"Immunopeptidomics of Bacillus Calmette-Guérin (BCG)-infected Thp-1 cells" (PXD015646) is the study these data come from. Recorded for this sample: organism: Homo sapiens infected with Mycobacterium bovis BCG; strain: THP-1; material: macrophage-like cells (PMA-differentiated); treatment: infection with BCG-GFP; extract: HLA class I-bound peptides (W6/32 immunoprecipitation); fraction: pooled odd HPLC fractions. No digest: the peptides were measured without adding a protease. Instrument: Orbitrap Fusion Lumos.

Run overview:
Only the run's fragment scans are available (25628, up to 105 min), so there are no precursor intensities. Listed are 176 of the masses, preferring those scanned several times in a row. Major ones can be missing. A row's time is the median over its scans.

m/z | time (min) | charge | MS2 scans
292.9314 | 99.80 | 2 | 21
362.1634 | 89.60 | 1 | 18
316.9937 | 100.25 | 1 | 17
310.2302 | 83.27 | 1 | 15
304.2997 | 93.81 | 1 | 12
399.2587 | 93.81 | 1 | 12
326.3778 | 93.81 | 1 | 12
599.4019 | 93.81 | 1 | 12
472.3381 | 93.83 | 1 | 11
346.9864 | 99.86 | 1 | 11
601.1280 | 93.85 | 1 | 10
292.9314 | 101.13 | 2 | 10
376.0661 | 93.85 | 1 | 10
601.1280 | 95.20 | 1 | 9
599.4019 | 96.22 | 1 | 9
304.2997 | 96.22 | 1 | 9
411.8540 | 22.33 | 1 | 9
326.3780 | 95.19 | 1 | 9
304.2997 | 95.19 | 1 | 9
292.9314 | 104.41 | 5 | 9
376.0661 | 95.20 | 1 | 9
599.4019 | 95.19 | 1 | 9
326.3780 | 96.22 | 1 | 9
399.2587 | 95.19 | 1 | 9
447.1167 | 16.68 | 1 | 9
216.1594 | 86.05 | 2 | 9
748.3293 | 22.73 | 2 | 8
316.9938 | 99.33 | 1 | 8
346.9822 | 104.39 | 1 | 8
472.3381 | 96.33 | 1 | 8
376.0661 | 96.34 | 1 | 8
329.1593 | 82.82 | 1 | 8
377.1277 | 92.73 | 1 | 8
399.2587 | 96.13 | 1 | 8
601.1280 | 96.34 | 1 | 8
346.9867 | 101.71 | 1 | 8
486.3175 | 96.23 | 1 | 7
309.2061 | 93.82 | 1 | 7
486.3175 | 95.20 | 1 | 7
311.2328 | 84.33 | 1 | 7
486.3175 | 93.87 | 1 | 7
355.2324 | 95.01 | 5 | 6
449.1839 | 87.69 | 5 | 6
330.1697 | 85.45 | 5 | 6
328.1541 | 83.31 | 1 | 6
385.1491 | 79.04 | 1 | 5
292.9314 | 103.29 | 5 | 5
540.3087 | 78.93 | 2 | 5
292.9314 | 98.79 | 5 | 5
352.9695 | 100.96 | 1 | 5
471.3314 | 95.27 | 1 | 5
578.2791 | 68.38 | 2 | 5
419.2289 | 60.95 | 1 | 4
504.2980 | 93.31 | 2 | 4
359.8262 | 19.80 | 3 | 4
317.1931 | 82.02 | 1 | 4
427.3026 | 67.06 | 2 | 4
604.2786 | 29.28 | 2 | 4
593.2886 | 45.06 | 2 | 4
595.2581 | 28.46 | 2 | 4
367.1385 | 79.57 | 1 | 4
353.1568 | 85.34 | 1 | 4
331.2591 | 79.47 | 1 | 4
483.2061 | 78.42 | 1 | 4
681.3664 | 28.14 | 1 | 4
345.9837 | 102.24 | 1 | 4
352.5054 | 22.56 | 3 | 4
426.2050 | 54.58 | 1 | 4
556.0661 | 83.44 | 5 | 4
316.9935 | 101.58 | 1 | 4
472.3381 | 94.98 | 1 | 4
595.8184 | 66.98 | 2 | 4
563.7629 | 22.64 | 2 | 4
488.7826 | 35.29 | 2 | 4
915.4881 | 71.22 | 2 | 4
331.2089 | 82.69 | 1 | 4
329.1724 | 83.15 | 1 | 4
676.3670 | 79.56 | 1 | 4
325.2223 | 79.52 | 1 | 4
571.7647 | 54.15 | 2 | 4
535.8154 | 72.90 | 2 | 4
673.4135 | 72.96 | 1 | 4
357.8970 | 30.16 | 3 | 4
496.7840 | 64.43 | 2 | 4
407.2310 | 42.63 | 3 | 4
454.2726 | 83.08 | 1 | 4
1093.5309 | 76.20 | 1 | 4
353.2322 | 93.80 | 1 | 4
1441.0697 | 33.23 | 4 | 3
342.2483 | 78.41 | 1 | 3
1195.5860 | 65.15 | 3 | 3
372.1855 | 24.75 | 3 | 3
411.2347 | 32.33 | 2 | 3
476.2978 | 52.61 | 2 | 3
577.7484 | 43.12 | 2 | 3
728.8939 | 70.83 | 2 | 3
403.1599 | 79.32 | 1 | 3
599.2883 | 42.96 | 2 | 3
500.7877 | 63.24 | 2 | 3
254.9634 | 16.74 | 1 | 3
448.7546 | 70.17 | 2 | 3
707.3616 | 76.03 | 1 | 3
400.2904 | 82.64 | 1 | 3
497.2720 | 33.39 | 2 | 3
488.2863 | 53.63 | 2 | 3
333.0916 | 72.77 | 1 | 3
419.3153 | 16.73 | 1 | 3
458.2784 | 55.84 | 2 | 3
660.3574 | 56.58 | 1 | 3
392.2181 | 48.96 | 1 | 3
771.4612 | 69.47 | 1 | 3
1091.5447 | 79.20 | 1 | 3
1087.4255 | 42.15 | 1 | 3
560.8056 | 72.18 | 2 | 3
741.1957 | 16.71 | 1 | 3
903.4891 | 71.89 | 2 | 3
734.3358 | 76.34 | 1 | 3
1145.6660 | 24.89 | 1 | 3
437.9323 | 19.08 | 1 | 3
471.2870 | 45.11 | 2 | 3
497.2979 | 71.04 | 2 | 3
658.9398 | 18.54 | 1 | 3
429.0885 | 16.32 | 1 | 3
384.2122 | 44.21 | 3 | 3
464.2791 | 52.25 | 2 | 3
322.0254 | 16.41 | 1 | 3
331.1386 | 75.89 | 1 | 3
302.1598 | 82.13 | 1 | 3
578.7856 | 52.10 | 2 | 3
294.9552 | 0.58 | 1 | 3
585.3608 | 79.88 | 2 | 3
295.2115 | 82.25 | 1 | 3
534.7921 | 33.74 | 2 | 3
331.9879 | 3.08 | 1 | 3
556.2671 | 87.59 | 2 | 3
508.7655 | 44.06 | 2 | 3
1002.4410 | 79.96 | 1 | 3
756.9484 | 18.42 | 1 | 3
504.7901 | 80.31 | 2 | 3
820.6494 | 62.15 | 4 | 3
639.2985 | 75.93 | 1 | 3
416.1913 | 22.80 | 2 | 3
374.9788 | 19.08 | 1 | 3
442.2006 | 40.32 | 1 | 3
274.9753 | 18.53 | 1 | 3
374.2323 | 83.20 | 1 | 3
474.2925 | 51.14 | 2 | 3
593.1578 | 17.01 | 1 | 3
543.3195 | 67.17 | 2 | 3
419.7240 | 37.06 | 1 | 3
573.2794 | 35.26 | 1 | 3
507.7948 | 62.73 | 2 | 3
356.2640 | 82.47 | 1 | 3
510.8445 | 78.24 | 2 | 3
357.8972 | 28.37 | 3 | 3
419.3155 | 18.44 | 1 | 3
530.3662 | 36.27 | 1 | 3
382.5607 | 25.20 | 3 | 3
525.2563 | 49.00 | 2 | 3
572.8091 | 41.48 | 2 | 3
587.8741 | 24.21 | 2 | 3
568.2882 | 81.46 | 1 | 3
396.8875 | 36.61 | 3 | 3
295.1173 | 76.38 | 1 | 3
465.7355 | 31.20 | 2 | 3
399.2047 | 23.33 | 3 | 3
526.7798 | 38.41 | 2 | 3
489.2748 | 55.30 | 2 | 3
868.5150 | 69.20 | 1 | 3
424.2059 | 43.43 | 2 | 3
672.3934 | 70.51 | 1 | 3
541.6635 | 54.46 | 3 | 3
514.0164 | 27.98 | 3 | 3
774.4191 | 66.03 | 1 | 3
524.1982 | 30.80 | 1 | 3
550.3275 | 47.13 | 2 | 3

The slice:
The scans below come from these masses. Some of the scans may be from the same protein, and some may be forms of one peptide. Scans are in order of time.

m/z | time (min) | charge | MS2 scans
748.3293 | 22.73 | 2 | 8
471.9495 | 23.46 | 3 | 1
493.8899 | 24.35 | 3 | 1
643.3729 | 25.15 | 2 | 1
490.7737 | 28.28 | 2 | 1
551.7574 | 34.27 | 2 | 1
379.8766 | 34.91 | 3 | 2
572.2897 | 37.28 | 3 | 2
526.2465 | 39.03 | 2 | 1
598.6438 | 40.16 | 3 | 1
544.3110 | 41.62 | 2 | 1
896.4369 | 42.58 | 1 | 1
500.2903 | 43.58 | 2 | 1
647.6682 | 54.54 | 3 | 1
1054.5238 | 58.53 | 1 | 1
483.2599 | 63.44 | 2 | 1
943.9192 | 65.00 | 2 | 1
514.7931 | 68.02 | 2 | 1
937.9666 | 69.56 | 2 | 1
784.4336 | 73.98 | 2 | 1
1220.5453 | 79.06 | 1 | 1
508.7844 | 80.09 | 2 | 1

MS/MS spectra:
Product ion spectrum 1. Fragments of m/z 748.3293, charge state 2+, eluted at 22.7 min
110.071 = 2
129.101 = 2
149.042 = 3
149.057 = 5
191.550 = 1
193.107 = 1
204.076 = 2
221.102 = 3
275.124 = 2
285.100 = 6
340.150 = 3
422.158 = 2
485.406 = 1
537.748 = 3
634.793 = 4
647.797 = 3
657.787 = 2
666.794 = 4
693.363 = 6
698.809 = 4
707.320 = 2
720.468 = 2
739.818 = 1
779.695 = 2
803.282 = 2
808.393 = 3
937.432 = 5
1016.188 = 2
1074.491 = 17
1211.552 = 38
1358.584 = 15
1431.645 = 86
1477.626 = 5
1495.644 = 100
Matches:
1) HM(ox)HHEDQQVRY - 99%
Protein: V-type proton ATPase subunit H (ATP6V1H, Q9UI12, Homo sapiens)
Assignments:
ion	m/z
immonium H	110.071
b2-CH4SO	221.102
b2	285.100
b3	422.158
y8^2	537.748
b10^2	657.787
y5	693.363
b6	803.282
y6	808.393
y7	937.432
y8	1074.491
y9	1211.552
y10	1358.584
parent	1495.644

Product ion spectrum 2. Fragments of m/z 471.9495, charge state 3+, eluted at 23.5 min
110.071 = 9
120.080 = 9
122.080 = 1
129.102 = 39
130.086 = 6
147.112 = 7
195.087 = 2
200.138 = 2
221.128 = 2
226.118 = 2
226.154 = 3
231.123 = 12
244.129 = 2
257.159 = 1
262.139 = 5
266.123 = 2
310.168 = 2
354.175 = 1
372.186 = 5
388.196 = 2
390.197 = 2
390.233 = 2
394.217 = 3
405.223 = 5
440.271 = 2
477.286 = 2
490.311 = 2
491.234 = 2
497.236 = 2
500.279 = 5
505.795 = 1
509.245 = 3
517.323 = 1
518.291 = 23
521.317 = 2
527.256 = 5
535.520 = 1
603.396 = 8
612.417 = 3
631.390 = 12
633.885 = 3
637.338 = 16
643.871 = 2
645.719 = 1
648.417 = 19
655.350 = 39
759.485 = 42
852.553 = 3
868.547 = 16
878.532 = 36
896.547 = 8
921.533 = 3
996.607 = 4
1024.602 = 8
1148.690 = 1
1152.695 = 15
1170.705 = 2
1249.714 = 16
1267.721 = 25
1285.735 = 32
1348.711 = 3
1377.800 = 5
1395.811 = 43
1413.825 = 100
Matches:
1) FTRILKHGAKDK - 99%
Protein: Myosin regulatory light chain 12A (MYL12A, P19105, Homo sapiens) (or a close relative)
Assignments:
ion	m/z
immonium H	110.071
immonium F	120.080
y1-H2O	129.102
y1-NH3	130.086
y1	147.112
int(HG)	195.087
int(AK)	200.138
a2	221.128
y2-H2O	244.129
int(GAK)	257.159
y2	262.139
int(HGA)	266.123
int(GAKD)	372.186
b3-NH3	388.196
y3	390.233
int(KHGA)	394.217
b3	405.223
b8^2	477.286
y5-H2O	500.279
y5	518.291
a5	603.396
b5	631.390
y11^2	633.885
y6-H2O	637.338
y6	655.350
b6	759.485
a7	868.547
b7-H2O	878.532
b7	896.547
a9	996.607
b9	1024.602
y10-NH3	1148.690
b10	1152.695
b11-H2O	1249.714
b11	1267.721
parent	1413.825

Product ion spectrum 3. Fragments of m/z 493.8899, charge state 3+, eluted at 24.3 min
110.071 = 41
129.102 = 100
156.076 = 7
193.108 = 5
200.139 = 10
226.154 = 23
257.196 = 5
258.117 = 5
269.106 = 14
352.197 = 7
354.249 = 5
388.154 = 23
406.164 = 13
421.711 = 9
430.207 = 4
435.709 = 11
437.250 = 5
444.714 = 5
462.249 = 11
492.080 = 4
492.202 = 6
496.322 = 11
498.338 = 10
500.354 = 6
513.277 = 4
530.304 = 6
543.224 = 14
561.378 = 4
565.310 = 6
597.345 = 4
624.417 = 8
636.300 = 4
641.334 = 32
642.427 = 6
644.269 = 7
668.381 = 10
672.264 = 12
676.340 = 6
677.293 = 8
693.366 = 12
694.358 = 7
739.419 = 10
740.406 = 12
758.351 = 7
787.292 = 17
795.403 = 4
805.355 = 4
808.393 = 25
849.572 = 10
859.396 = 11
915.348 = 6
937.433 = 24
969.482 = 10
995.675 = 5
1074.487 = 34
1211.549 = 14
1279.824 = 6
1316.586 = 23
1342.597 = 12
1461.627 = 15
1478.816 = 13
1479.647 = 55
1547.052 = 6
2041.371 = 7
Compared with scan 1, the neutral mass is about 16.00 Da lighter. Recurring here: that scan's y5, y6, y7, y8 and y9. Moved by the same mass: that scan's b2 to 269.106, b3 to 406.164, b6 to 787.292, y10 to 1342.597.
Matches:
1) HMHHEDQQVRY - 99%
Protein: V-type proton ATPase subunit H (ATP6V1H, Q9UI12, Homo sapiens)
Assignments:
ion	m/z
immonium H	110.071
b2	269.106
b3-H2O	388.154
b3	406.164
y3	437.250
b4	543.224
y4	565.310
a5	644.269
b5	672.264
y5-NH3	676.340
y5	693.366
b6	787.292
y6	808.393
b7	915.348
y7	937.433
y8	1074.487
y9	1211.549
y10	1342.597
parent	1479.647
Probably co-isolated: KTAM(ox)STPHV, 2+, precursor 494.25. Ions: y3 352.197, b6 636.300, y7 758.351, y8 859.396

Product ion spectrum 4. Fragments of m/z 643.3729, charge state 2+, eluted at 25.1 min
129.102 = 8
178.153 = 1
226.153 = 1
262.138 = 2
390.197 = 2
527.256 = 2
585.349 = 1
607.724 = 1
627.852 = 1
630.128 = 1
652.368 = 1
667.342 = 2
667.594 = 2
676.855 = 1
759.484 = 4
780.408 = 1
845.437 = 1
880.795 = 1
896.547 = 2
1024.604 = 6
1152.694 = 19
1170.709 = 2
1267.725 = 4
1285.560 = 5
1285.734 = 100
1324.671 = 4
Against scan 2, the neutral mass is about 128.10 Da lighter. The peaks in common include scan 2's b6, b7, b9 and b10. Shifted by that mass: that scan's y3 to 262.138 (y2 here), y5 to 390.197 (y4 here), y6 to 527.256 (y5 here).
Matches:
1) FTRILKHGAKD - 90%
Protein: Myosin regulatory light chain 12A (MYL12A, P19105, Homo sapiens) (or a close relative)
Assignments:
ion	m/z
y2	262.138
y4	390.197
y5	527.256
b6	759.484
b7	896.547
b9	1024.604
b10	1152.694
parent	1285.734

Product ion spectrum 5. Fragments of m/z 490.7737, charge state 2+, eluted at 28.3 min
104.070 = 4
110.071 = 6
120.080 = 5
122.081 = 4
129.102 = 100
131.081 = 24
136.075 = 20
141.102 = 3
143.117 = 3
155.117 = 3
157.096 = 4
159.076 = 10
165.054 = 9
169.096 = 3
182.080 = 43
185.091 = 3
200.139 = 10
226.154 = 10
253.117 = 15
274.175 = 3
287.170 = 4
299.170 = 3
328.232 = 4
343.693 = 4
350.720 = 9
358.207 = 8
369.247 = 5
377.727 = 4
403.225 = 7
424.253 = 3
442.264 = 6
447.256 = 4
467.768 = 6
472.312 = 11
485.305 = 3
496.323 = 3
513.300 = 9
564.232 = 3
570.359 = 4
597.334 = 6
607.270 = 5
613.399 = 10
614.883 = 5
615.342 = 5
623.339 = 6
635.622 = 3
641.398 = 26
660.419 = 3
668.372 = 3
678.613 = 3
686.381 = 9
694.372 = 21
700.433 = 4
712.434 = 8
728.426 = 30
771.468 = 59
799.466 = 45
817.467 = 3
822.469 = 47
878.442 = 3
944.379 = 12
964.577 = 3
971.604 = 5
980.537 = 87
Matches:
1) SAKAKELAY - 99%
Protein: Tryptophan--tRNA ligase, mitochondrial (WARS2, Q9UGM6, Homo sapiens)
Assignments:
ion	m/z
a2	131.081
immonium Y	136.075
b2	159.076
y1	182.080
y2	253.117
b3	287.170
b6-H2O^2	299.170
int(KAK)	328.232
b4	358.207
y7-NH3^2	403.225
int(AKEL)	442.264
y8^2	447.256
b6-H2O	597.334
b6	615.342
y5	623.339
y6	694.372
a7	700.433
b7	728.426
a8	771.468
b8	799.466
y7	822.469
parent	980.537

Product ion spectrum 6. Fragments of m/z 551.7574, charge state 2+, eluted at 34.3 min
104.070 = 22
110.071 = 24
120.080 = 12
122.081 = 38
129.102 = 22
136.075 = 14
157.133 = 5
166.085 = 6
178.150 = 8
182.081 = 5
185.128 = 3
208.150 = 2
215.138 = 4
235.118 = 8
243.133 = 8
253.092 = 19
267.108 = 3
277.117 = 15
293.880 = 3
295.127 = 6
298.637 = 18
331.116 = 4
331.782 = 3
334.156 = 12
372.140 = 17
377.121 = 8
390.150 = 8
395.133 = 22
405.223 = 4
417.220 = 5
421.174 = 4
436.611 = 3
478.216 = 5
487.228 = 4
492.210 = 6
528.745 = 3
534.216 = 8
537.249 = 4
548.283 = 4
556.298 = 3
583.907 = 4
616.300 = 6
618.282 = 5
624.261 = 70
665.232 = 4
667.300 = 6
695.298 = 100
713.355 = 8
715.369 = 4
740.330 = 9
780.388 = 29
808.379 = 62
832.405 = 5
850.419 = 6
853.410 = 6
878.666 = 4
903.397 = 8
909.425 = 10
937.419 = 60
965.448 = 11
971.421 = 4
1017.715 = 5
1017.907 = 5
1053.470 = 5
Matches:
1) HDHPHALEF - 99%
Protein: Serine/threonine-protein kinase RIO1 (RIOK1, Q9BRS2, Homo sapiens)
Assignments:
ion	m/z
immonium H	110.071
immonium F	120.080
int(AL-CO)	157.133
y1	166.085
int(AL)	185.128
int(LE-CO)	215.138
int(HP)	235.118
int(LE)	243.133
b2	253.092
y2-H2O	277.117
y2	295.127
b3-H2O	372.140
b3	390.150
int(PHALE)	548.283
y5	616.300
b5	624.261
a6	667.300
b6	695.298
y6	713.355
a7	780.388
b7	808.379
y7-H2O	832.405
y7	850.419
a8	909.425
b8	937.419
y8	965.448

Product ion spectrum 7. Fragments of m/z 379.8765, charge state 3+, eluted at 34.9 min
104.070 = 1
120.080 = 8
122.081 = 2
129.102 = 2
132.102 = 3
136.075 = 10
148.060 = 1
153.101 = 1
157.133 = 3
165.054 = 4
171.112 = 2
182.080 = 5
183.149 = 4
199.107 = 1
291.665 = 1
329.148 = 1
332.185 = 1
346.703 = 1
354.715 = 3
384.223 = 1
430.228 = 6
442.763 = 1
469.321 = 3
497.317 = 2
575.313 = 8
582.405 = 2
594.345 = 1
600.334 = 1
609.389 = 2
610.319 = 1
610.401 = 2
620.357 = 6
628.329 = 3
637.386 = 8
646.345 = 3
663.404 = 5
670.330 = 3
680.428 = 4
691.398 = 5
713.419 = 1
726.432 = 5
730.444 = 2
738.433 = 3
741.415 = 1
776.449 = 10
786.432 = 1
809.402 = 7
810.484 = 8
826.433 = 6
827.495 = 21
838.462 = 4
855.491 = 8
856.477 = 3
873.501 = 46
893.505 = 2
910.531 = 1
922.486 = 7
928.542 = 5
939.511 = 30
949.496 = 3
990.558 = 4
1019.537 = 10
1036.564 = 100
Matches:
1) TPIRNRAFY - 99%
Protein: PDZ and LIM domain protein 7 (PDLIM7, Q9NR12, Homo sapiens)
Assignments:
ion	m/z
immonium F	120.080
immonium Y	136.075
a2	171.112
y1	182.080
b2	199.107
y2	329.148
int(PIRNR)	637.386
y5	670.330
b6	738.433
y6-NH3	809.402
y6	826.433
y7-NH3	922.486
y7	939.511
y8-NH3	1019.537
y8	1036.564

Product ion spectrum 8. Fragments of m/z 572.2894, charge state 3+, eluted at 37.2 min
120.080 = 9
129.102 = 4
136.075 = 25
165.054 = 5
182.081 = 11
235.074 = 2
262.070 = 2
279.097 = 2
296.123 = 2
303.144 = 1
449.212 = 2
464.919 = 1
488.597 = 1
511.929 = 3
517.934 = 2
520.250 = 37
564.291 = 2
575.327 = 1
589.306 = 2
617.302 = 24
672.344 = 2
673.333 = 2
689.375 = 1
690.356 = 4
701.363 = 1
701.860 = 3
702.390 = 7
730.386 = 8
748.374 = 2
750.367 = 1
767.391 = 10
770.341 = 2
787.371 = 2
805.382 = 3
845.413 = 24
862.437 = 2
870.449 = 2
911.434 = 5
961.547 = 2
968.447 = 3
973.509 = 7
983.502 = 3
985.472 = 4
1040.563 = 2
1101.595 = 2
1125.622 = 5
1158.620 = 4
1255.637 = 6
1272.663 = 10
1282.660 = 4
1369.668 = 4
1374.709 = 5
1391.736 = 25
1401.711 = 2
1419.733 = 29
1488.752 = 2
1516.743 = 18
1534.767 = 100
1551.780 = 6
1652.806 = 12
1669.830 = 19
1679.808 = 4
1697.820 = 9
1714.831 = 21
Matches:
1) YREAPIDKKGNFNY - 99%
Protein: Myosin regulatory light chain 12A (MYL12A, P19105, Homo sapiens) (or a close relative)
Assignments:
ion	m/z
immonium F	120.080
immonium Y	136.075
y1	182.081
y2-NH3	279.097
y2	296.123
b2-NH3	303.144
b3	449.212
y13^3	517.934
b4	520.250
y10-H2O^2	589.306
b5	617.302
b12-H2O^2	701.363
b12-NH3^2	701.860
a6	702.390
b6	730.386
b13^2	767.391
b7	845.413
y7	870.449
y8-NH3	968.447
b8	973.509
y8	985.472
b9	1101.595
b10	1158.620
b11-NH3	1255.637
b11	1272.663
a12	1391.736
b12-H2O	1401.711
b12	1419.733
b13-NH3	1516.743
y13-NH3	1534.767
y13	1551.780

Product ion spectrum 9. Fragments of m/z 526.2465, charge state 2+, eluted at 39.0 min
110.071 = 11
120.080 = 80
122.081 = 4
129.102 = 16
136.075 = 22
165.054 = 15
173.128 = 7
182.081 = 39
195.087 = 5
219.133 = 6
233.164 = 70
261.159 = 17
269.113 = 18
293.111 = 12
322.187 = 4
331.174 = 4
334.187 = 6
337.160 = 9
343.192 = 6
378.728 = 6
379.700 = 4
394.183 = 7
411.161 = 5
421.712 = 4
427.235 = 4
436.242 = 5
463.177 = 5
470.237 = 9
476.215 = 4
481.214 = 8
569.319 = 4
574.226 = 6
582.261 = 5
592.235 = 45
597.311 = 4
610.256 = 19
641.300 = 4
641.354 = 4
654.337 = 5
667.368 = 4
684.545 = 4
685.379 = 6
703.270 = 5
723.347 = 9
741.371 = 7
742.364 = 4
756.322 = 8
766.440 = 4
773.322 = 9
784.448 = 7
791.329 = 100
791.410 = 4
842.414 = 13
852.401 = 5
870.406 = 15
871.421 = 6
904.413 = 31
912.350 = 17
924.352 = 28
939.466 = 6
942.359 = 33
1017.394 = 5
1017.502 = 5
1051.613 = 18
Matches:
1) FLAQHGSEY - 99%
Protein: Procollagen-lysine,2-oxoglutarate 5-dioxygenase 1 (PLOD1, Q02809, Homo sapiens)
Assignments:
ion	m/z
immonium H	110.071
immonium F	120.080
immonium Y	136.075
y1	182.081
int(HG)	195.087
a2	233.164
b2	261.159
y2-H2O	293.111
int(AQH)	337.160
int(AQHG)	394.183
int(HGSE)	411.161
a5	569.319
y5-H2O	574.226
y5	592.235
b5	597.311
b6	654.337
y6-NH3	703.270
b7	741.371
y7-H2O	773.322
y7	791.329
b8-H2O	852.401
b8	870.406
y8	904.413
Probably co-isolated: LPHVHTVSY, 2+, precursor 526.78. Ions: y2 269.113, b6 685.379, b7 784.448, y7 842.414, y8 939.466

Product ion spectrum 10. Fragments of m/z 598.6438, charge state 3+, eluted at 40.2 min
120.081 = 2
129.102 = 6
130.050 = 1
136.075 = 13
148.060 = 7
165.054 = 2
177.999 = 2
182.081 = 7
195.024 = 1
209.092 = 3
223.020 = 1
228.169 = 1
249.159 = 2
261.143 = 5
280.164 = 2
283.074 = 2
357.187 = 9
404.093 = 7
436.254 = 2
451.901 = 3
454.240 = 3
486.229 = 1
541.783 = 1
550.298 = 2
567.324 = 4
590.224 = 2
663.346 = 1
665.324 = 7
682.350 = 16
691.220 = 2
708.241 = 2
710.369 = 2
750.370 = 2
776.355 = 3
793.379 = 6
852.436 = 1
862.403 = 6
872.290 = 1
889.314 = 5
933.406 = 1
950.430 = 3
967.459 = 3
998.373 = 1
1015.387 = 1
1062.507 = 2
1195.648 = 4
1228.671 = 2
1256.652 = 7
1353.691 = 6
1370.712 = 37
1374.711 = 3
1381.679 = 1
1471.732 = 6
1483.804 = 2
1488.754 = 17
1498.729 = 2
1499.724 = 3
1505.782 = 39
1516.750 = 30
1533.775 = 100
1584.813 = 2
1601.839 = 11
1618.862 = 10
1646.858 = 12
Matches:
1) REAPIDKKGNFNYIE - 99%
Protein: Myosin regulatory light chain 12A (MYL12A, P19105, Homo sapiens) (or a close relative)
Assignments:
ion	m/z
immonium F	120.081
y1-H2O	130.050
immonium Y	136.075
y1	148.060
y2	261.143
b3	357.187
b4	454.240
b5-NH3	550.298
b5	567.324
b6-NH3	665.324
b6	682.350
y12-H2O^2	710.369
b12-NH3	1353.691
b12	1370.712
a13	1505.782
b13-NH3	1516.750
b13	1533.775
a14	1618.862
b14	1646.858

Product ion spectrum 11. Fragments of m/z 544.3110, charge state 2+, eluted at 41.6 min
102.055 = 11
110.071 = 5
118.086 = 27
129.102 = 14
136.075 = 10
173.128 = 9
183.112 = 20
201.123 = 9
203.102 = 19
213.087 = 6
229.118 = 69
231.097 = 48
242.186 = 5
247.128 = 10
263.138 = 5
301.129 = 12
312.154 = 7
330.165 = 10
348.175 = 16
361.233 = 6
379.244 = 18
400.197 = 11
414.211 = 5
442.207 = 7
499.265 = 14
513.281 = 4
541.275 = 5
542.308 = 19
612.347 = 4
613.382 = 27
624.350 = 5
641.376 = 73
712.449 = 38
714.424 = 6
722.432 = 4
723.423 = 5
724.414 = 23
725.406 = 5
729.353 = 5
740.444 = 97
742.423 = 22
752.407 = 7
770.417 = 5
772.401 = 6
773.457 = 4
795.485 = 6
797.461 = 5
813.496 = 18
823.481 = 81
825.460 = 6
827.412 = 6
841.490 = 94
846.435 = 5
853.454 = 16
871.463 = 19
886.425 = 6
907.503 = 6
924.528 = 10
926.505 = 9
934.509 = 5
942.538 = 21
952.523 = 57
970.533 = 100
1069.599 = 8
Matches:
1) KLHYVVTEV - 99%
Protein: Transformation/transcription domain-associated protein (TRRAP, Q9Y4A5, Homo sapiens)
Assignments:
ion	m/z
immonium E	102.055
immonium H	110.071
y1	118.086
immonium Y	136.075
int(VT-CO)	173.128
int(VT-H2O)	183.112
int(VT)	201.123
int(TE-CO)	203.102
int(TE-H2O)	213.087
y2-H2O	229.118
int(TE)	231.097
b2	242.186
y2	247.128
int(YV)	263.138
int(HY)	301.129
y3-H2O	330.165
y3	348.175
b3-H2O	361.233
b3	379.244
int(HYV)	400.197
int(LHY)	414.211
int(HYVV)	499.265
int(LHYV)	513.281
b4	542.308
a5	613.382
b5-NH3	624.350
b5	641.376
a6	712.449
b6-H2O	722.432
b6-NH3	723.423
b6	740.444
a7	813.496
b7-H2O	823.481
b7	841.490
y7	846.435
a8	942.538
b8-H2O	952.523
b8	970.533

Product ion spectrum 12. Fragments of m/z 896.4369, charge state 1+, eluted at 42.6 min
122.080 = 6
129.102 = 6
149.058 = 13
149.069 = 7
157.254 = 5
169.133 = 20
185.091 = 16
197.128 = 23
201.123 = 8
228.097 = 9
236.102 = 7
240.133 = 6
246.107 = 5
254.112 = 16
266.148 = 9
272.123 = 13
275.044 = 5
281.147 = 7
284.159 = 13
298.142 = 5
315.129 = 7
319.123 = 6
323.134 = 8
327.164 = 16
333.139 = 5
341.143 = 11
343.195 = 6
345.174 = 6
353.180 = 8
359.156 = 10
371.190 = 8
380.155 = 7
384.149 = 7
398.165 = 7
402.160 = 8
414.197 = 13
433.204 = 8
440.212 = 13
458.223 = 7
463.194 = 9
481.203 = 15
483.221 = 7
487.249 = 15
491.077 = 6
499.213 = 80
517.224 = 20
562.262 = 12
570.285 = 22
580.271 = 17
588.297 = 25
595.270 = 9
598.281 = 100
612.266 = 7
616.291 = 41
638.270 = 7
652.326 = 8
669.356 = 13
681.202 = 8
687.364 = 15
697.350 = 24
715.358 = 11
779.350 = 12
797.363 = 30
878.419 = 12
Matches:
1) VPSSSGTVY - 99%
Protein: Metal regulatory transcription factor 1 (MTF1, Q14872, Homo sapiens)
Assignments:
ion	m/z
a2	169.133
b2	197.128
int(SGT-H2O)	228.097
int(SGT)	246.107
int(PSS-H2O)	254.112
int(PSS)	272.123
y2	281.147
b3	284.159
int(SSSG)	319.123
int(SSGT)	333.139
a4	343.195
int(SGTV)	345.174
b4-H2O	353.180
int(PSSS)	359.156
b4	371.190
b5-H2O	440.212
b5	458.223
int(PSSSGT)	517.224
a7	588.297
y6-H2O	595.270
b7-H2O	598.281
b7	616.291
a8	687.364
b8-H2O	697.350
b8	715.358
y8-H2O	779.350
y8	797.363
parent-H2O	878.419

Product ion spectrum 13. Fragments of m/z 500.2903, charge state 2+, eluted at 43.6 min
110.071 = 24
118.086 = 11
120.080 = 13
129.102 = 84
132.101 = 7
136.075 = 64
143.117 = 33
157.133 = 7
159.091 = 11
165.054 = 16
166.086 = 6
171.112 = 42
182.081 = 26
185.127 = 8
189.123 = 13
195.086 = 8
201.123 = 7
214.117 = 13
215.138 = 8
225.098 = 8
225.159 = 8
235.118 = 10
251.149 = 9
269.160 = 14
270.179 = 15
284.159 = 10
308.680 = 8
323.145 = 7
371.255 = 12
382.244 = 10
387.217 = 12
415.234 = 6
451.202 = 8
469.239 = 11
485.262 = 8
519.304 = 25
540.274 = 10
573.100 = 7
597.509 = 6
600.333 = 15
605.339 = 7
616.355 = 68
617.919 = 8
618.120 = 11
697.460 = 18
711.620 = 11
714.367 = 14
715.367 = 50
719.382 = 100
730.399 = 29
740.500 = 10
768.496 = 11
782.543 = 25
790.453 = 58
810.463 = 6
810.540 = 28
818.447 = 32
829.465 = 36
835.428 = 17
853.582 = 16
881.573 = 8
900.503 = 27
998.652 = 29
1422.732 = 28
Matches:
1) VAVNPHLHL - 99%
Protein: G-protein coupled receptor-associated protein LMBRD2 (LMBRD2, Q68DH5, Homo sapiens)
Assignments:
ion	m/z
immonium H	110.071
y1	132.101
a2	143.117
b2	171.112
y2-H2O	251.149
y2	269.160
b3	270.179
y5^2	308.680
y3	382.244
y7^2	415.234
int(PHLH)	485.262
y4	519.304
y5	616.355
y6	730.399
y7	829.465
y8	900.503

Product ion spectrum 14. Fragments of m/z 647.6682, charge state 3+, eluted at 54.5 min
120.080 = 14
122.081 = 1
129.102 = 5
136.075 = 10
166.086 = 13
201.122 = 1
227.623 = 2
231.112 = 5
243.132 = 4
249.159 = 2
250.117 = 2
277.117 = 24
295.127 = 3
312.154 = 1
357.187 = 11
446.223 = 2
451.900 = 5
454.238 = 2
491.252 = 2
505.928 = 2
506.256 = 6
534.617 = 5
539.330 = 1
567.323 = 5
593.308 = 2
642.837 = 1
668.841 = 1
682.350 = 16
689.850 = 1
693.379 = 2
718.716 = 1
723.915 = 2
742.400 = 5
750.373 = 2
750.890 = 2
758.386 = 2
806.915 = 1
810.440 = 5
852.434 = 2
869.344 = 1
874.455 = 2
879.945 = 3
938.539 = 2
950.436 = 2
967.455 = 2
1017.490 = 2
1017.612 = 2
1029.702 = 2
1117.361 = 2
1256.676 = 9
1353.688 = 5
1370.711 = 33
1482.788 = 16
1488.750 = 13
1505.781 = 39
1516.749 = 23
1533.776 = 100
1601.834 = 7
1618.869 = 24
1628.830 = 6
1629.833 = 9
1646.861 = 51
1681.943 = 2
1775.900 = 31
Against scan 10, this peptide measures about 147.07 Da heavier. Shared peaks include that scan's b3, b4, b5, b6, b12, b13 and b14. Moved by the same mass: that scan's y1 to 295.127 (y2 here).
Matches:
1) REAPIDKKGNFNYIEF - 99%
Protein: Myosin regulatory light chain 12A (MYL12A, P19105, Homo sapiens) (or a close relative)
Assignments:
ion	m/z
immonium F	120.080
immonium Y	136.075
y1	166.086
b4^2	227.623
int(IE)	243.132
y2-H2O	277.117
y2	295.127
b3	357.187
b4	454.238
a5	539.330
b5	567.323
b6	682.350
b13-H2O^2	758.386
b7	810.440
b15-NH3^2	879.945
b8	938.539
b11	1256.676
b12-NH3	1353.688
b12	1370.711
a13	1505.781
b13-NH3	1516.749
b13	1533.776
a14	1618.869
b14-NH3	1629.833
b14	1646.861
b15	1775.900

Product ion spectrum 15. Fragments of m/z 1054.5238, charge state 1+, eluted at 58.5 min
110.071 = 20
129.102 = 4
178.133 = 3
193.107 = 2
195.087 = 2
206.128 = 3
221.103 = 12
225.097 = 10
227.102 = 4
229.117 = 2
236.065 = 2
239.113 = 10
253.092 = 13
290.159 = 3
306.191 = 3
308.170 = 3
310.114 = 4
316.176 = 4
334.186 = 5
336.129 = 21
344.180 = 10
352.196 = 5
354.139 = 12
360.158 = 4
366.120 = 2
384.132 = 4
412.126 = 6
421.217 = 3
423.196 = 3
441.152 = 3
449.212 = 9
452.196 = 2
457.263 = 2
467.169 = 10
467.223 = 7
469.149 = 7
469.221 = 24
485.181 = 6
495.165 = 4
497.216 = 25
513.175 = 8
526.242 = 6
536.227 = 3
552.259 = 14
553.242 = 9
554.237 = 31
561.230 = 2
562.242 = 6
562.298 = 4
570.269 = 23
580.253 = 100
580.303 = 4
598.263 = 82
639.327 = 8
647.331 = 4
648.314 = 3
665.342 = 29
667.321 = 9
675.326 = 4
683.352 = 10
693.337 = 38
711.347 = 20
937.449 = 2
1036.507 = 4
Matches:
1) LMDHTIPEV - 99%
Protein: Syntenin-1 (SDCBP, O00560, Homo sapiens)
Assignments:
ion	m/z
immonium H	110.071
int(HT-H2O)	221.103
int(DH-CO)	225.097
int(PE)	227.102
y2-H2O	229.117
int(HT)	239.113
int(DH)	253.092
int(HTI-H2O)	334.186
int(DHT-H2O)	336.129
y3	344.180
int(HTI)	352.196
int(DHT)	354.139
b3	360.158
int(MDH)	384.132
y4	457.263
int(DHTI)	467.223
a4	469.221
int(MDHT)	485.181
b4	497.216
a5	570.269
b5-H2O	580.253
b5	598.263
a6	683.352
b6-H2O	693.337
b6	711.347
b8	937.449
parent-H2O	1036.507

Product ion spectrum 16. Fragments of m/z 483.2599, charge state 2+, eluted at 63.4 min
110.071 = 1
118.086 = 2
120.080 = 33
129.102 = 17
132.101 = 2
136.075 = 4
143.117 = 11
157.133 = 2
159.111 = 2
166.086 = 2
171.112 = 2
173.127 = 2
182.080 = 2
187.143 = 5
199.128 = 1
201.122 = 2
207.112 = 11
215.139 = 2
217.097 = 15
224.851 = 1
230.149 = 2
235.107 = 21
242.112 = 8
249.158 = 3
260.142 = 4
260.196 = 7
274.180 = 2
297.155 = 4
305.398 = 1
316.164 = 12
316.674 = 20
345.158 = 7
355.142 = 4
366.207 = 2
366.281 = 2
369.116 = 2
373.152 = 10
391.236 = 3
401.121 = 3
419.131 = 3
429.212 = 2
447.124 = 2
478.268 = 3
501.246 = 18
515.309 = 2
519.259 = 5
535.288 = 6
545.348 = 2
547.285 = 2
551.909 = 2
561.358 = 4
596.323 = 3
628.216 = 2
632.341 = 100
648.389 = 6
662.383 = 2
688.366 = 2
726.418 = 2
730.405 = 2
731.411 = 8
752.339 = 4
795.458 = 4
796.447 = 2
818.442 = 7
Matches:
1) FSVPGSMKL - 99%
Protein: Transformation/transcription domain-associated protein (TRRAP, Q9Y4A5, Homo sapiens)
Assignments:
ion	m/z
immonium F	120.080
y1	132.101
a2	207.112
b2-H2O	217.097
b2	235.107
int(PGS)	242.112
int(MK)	260.142
y2	260.196
b3-H2O	316.164
y6^2	316.674
y7^2	366.207
int(PGSM)	373.152
y3	391.236
y4	478.268
int(PGSMK)	501.246
y5	535.288
y6	632.341
y7	731.411
y8	818.442

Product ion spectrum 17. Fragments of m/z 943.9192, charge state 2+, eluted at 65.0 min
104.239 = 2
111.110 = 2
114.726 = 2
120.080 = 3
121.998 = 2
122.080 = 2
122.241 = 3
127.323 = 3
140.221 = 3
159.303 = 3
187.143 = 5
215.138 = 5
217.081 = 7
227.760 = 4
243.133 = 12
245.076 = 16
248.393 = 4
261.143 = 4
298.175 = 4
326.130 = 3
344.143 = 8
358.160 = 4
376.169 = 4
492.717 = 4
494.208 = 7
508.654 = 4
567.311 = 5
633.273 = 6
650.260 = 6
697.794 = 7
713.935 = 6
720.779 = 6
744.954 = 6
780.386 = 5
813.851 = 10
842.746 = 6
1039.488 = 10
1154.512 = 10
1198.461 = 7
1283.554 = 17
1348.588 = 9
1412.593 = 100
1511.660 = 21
Matches:
1) LTTM(ox)GDRFTDEEVDEL - 90%
Protein: Myosin regulatory light chain 12A (MYL12A, P19105, Homo sapiens) (or a close relative)
Assignments:
ion	m/z
immonium F	120.080
a2	187.143
b2	215.138
int(TD)	217.081
y2-H2O	243.133
int(DE)	245.076
y2	261.143
b3-H2O	298.175
int(EVD)	344.143
y3-H2O	358.160
y3	376.169
b11-H2O^2	633.273
b12-H2O^2	697.794
b14^2	813.851
b9	1039.488
b10	1154.512
b11	1283.554
b12-CH4SO	1348.588
b12	1412.593
b13	1511.660

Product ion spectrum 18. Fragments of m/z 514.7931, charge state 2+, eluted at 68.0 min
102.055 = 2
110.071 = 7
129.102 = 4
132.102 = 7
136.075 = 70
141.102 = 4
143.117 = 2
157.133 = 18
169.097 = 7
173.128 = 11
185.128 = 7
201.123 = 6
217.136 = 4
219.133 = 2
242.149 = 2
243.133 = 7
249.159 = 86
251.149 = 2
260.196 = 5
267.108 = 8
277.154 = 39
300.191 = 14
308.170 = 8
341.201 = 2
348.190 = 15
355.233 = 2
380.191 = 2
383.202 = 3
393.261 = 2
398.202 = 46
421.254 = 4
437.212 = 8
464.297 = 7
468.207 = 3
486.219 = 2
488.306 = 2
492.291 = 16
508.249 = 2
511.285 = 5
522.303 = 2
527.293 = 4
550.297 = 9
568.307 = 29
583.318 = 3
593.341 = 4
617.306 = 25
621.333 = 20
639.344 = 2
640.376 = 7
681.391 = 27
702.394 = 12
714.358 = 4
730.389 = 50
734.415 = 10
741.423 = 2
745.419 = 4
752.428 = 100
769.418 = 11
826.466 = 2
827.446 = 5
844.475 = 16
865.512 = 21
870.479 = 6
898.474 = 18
Matches:
1) YLAIGIHEL - 99%
Protein: Histidine ammonia-lyase (HAL, P42357, Homo sapiens)
Assignments:
ion	m/z
immonium E	102.055
immonium H	110.071
y1	132.102
immonium Y	136.075
int(LA-CO)	157.133
int(LA)	185.128
int(AIG)	242.149
y2-H2O	243.133
a2	249.159
int(IH)	251.149
int(HE)	267.108
b2	277.154
int(GIH)	308.170
y6^2	341.201
b3	348.190
int(LAIG)	355.233
y3-H2O	380.191
y3	398.202
int(IGIH)	421.254
int(GIHE)	437.212
y4	511.285
y5-H2O	550.297
y5	568.307
y6	681.391
y7-H2O	734.415
y7	752.428
y8	865.512

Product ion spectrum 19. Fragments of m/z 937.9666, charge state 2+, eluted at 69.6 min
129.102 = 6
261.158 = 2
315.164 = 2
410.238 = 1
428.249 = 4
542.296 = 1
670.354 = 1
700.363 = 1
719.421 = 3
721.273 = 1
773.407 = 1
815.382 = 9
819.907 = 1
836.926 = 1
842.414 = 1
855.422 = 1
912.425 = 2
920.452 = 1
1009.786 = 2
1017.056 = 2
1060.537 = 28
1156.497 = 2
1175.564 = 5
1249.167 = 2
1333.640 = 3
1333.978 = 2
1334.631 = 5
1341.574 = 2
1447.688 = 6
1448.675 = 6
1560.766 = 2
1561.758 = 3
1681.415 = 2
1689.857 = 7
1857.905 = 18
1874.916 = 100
Matches:
1) GEKLNGTDPEDVIRNAF - 99%
Protein: Myosin regulatory light chain 12A (MYL12A, P19105, Homo sapiens) (or a close relative)
Assignments:
ion	m/z
b3	315.164
b4-H2O	410.238
b4	428.249
b5	542.296
b7	700.363
y6	719.421
b8	815.382
b15^2	819.907
b16^2	855.422
b9	912.425
y9	1060.537
b11	1156.497
y10	1175.564
y12	1333.640
y13	1447.688
y14	1560.766
y14 M+1	1561.758
parent	1874.916

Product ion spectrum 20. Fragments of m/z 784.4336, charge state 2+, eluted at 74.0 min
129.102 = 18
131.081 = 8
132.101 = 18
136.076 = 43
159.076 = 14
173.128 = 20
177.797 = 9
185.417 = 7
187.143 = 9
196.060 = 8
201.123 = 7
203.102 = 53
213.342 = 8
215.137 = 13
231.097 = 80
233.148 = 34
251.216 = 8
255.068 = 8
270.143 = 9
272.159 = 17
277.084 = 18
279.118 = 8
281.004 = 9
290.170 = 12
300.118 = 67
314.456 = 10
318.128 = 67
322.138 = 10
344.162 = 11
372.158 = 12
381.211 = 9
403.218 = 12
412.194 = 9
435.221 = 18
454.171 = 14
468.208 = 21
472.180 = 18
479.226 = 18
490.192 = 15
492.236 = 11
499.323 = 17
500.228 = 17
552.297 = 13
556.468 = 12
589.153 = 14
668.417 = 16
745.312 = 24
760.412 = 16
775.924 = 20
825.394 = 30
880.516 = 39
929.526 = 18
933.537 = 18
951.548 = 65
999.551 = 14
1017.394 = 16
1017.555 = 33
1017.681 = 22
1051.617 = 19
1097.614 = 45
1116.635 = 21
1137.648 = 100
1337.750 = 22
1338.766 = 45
Matches:
1) TESISVAKISVYGTL - 99%
Protein: Sialidase-1 (NEU1, Q99519, Homo sapiens)
Assignments:
ion	m/z
int(GT-CO)	131.081
y1	132.101
immonium Y	136.076
int(GT)	159.076
int(SI-CO)	173.128
int(SI)	201.123
a2	203.102
y2-H2O	215.137
b2	231.097
y2	233.148
y3-H2O	272.159
y3	290.170
b3-H2O	300.118
b3	318.128
int(YGT)	322.138
y4-H2O	435.221
b5-H2O	500.228
y5	552.297
y8	880.516
b9	929.526
y9-H2O	933.537
y9	951.548
b11-H2O	1097.614
y11	1137.648
y13	1337.750

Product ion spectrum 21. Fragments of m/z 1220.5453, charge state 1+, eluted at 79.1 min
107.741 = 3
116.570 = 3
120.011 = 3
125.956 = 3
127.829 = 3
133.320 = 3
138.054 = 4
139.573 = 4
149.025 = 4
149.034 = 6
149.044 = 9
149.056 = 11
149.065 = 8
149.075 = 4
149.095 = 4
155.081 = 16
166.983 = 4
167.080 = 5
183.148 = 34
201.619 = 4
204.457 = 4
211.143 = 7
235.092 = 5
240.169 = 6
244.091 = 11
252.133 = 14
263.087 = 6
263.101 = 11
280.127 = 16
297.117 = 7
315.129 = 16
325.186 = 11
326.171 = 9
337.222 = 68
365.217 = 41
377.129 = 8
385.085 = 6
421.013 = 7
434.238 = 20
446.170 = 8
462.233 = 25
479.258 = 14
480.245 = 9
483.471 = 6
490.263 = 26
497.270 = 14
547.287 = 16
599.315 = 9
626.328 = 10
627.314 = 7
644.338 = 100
Matches:
1) MMNEAPGPINF - 99%
Protein: Myosin regulatory light chain 12A (MYL12A, P19105, Homo sapiens) (or a close relative)
Assignments:
ion	m/z
a2	235.092
int(PGP)	252.133
b2	263.087
y2	280.127
int(NEA-H2O)	297.117
int(NEA)	315.129
int(PIN)	325.186
int(PGPI)	365.217
b3	377.129
int(MNEA)	446.170
int(PGPIN)	479.258
y4	490.263
y5	547.287
y6-NH3	627.314
y6	644.338

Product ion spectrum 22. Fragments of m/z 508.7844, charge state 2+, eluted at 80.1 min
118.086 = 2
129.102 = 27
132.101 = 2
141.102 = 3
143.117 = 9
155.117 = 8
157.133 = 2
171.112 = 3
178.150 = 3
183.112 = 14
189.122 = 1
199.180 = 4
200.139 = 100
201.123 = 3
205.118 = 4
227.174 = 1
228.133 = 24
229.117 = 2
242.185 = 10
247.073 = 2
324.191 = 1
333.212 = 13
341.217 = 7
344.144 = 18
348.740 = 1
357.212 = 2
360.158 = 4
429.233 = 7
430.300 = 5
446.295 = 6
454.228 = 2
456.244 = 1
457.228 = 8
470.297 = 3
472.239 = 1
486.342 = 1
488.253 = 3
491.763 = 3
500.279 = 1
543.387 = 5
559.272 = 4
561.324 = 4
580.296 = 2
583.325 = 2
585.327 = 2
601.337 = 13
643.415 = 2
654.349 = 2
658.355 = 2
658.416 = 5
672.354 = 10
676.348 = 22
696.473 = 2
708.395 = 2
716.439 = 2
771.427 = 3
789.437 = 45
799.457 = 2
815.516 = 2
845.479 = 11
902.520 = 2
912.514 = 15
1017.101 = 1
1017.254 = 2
Matches:
1) NLLDDLKSV - 98%
Protein: 26S proteasome non-ATPase regulatory subunit 5 (PSMD5, Q16401, Homo sapiens)
Assignments:
ion	m/z
y1	118.086
int(LL-CO)	199.180
a2	200.139
int(LD-CO)	201.123
y2	205.118
int(LL)	227.174
b2	228.133
int(LD)	229.117
int(LK)	242.185
b3-NH3	324.191
y3	333.212
b3	341.217
int(LDD)	344.144
int(DLK)	357.212
y4	446.295
b4	456.244
int(LLDD)	457.228
int(DDLK)	472.239
y5	561.324
y6	676.348
y7-H2O	771.427
y7	789.437
y8	902.520

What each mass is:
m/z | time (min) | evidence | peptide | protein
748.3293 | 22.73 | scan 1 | HM(ox)HHEDQQVRY | ATP6V1H
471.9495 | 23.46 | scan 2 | FTRILKHGAKDK | MYL12A (or a close relative)
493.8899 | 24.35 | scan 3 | HMHHEDQQVRY | ATP6V1H
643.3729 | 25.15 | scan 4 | FTRILKHGAKD | MYL12A (or a close relative)
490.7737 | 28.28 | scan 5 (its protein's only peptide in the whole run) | SAKAKELAY | WARS2 (rests on one peptide)
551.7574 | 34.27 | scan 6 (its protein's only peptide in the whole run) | HDHPHALEF | RIOK1 (rests on one peptide)
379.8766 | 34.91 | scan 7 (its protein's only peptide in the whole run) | TPIRNRAFY | PDLIM7 (rests on one peptide)
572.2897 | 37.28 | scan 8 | YREAPIDKKGNFNY | MYL12A (or a close relative)
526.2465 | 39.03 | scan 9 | FLAQHGSEY | PLOD1
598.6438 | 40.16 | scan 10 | REAPIDKKGNFNYIE | MYL12A (or a close relative)
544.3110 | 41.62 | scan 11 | KLHYVVTEV | TRRAP
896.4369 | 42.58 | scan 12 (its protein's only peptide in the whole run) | VPSSSGTVY | MTF1 (rests on one peptide)
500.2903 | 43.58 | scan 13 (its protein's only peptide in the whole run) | VAVNPHLHL | LMBRD2 (rests on one peptide)
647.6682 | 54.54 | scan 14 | REAPIDKKGNFNYIEF | MYL12A (or a close relative)
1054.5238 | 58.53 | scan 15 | LMDHTIPEV | SDCBP
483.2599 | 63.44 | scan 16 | FSVPGSMKL | TRRAP
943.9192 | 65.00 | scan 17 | LTTM(ox)GDRFTDEEVDEL | MYL12A (or a close relative)
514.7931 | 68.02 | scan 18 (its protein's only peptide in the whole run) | YLAIGIHEL | HAL (rests on one peptide)
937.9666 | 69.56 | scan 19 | GEKLNGTDPEDVIRNAF | MYL12A (or a close relative)
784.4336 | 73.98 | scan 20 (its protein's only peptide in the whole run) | TESISVAKISVYGTL | NEU1 (rests on one peptide)
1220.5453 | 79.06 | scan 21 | MMNEAPGPINF | MYL12A (or a close relative)
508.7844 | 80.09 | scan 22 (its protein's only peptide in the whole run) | NLLDDLKSV | PSMD5 (rests on one peptide)

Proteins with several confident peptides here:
- Scans 2, 4, 8, 10, 14, 17, 19 and 21: 8 peptides of Myosin regulatory light chain 12A (MYL12A, P19105, Homo sapiens). These scans cover residues 72-82, 90-106 and 126-169 of its 171 residues. Each could also come from a close relative.
- Scans 11 and 16: 2 peptides of Transformation/transcription domain-associated protein (TRRAP, Q9Y4A5, Homo sapiens). These scans cover residues 911-919 and 3426-3434 of its 3859 residues.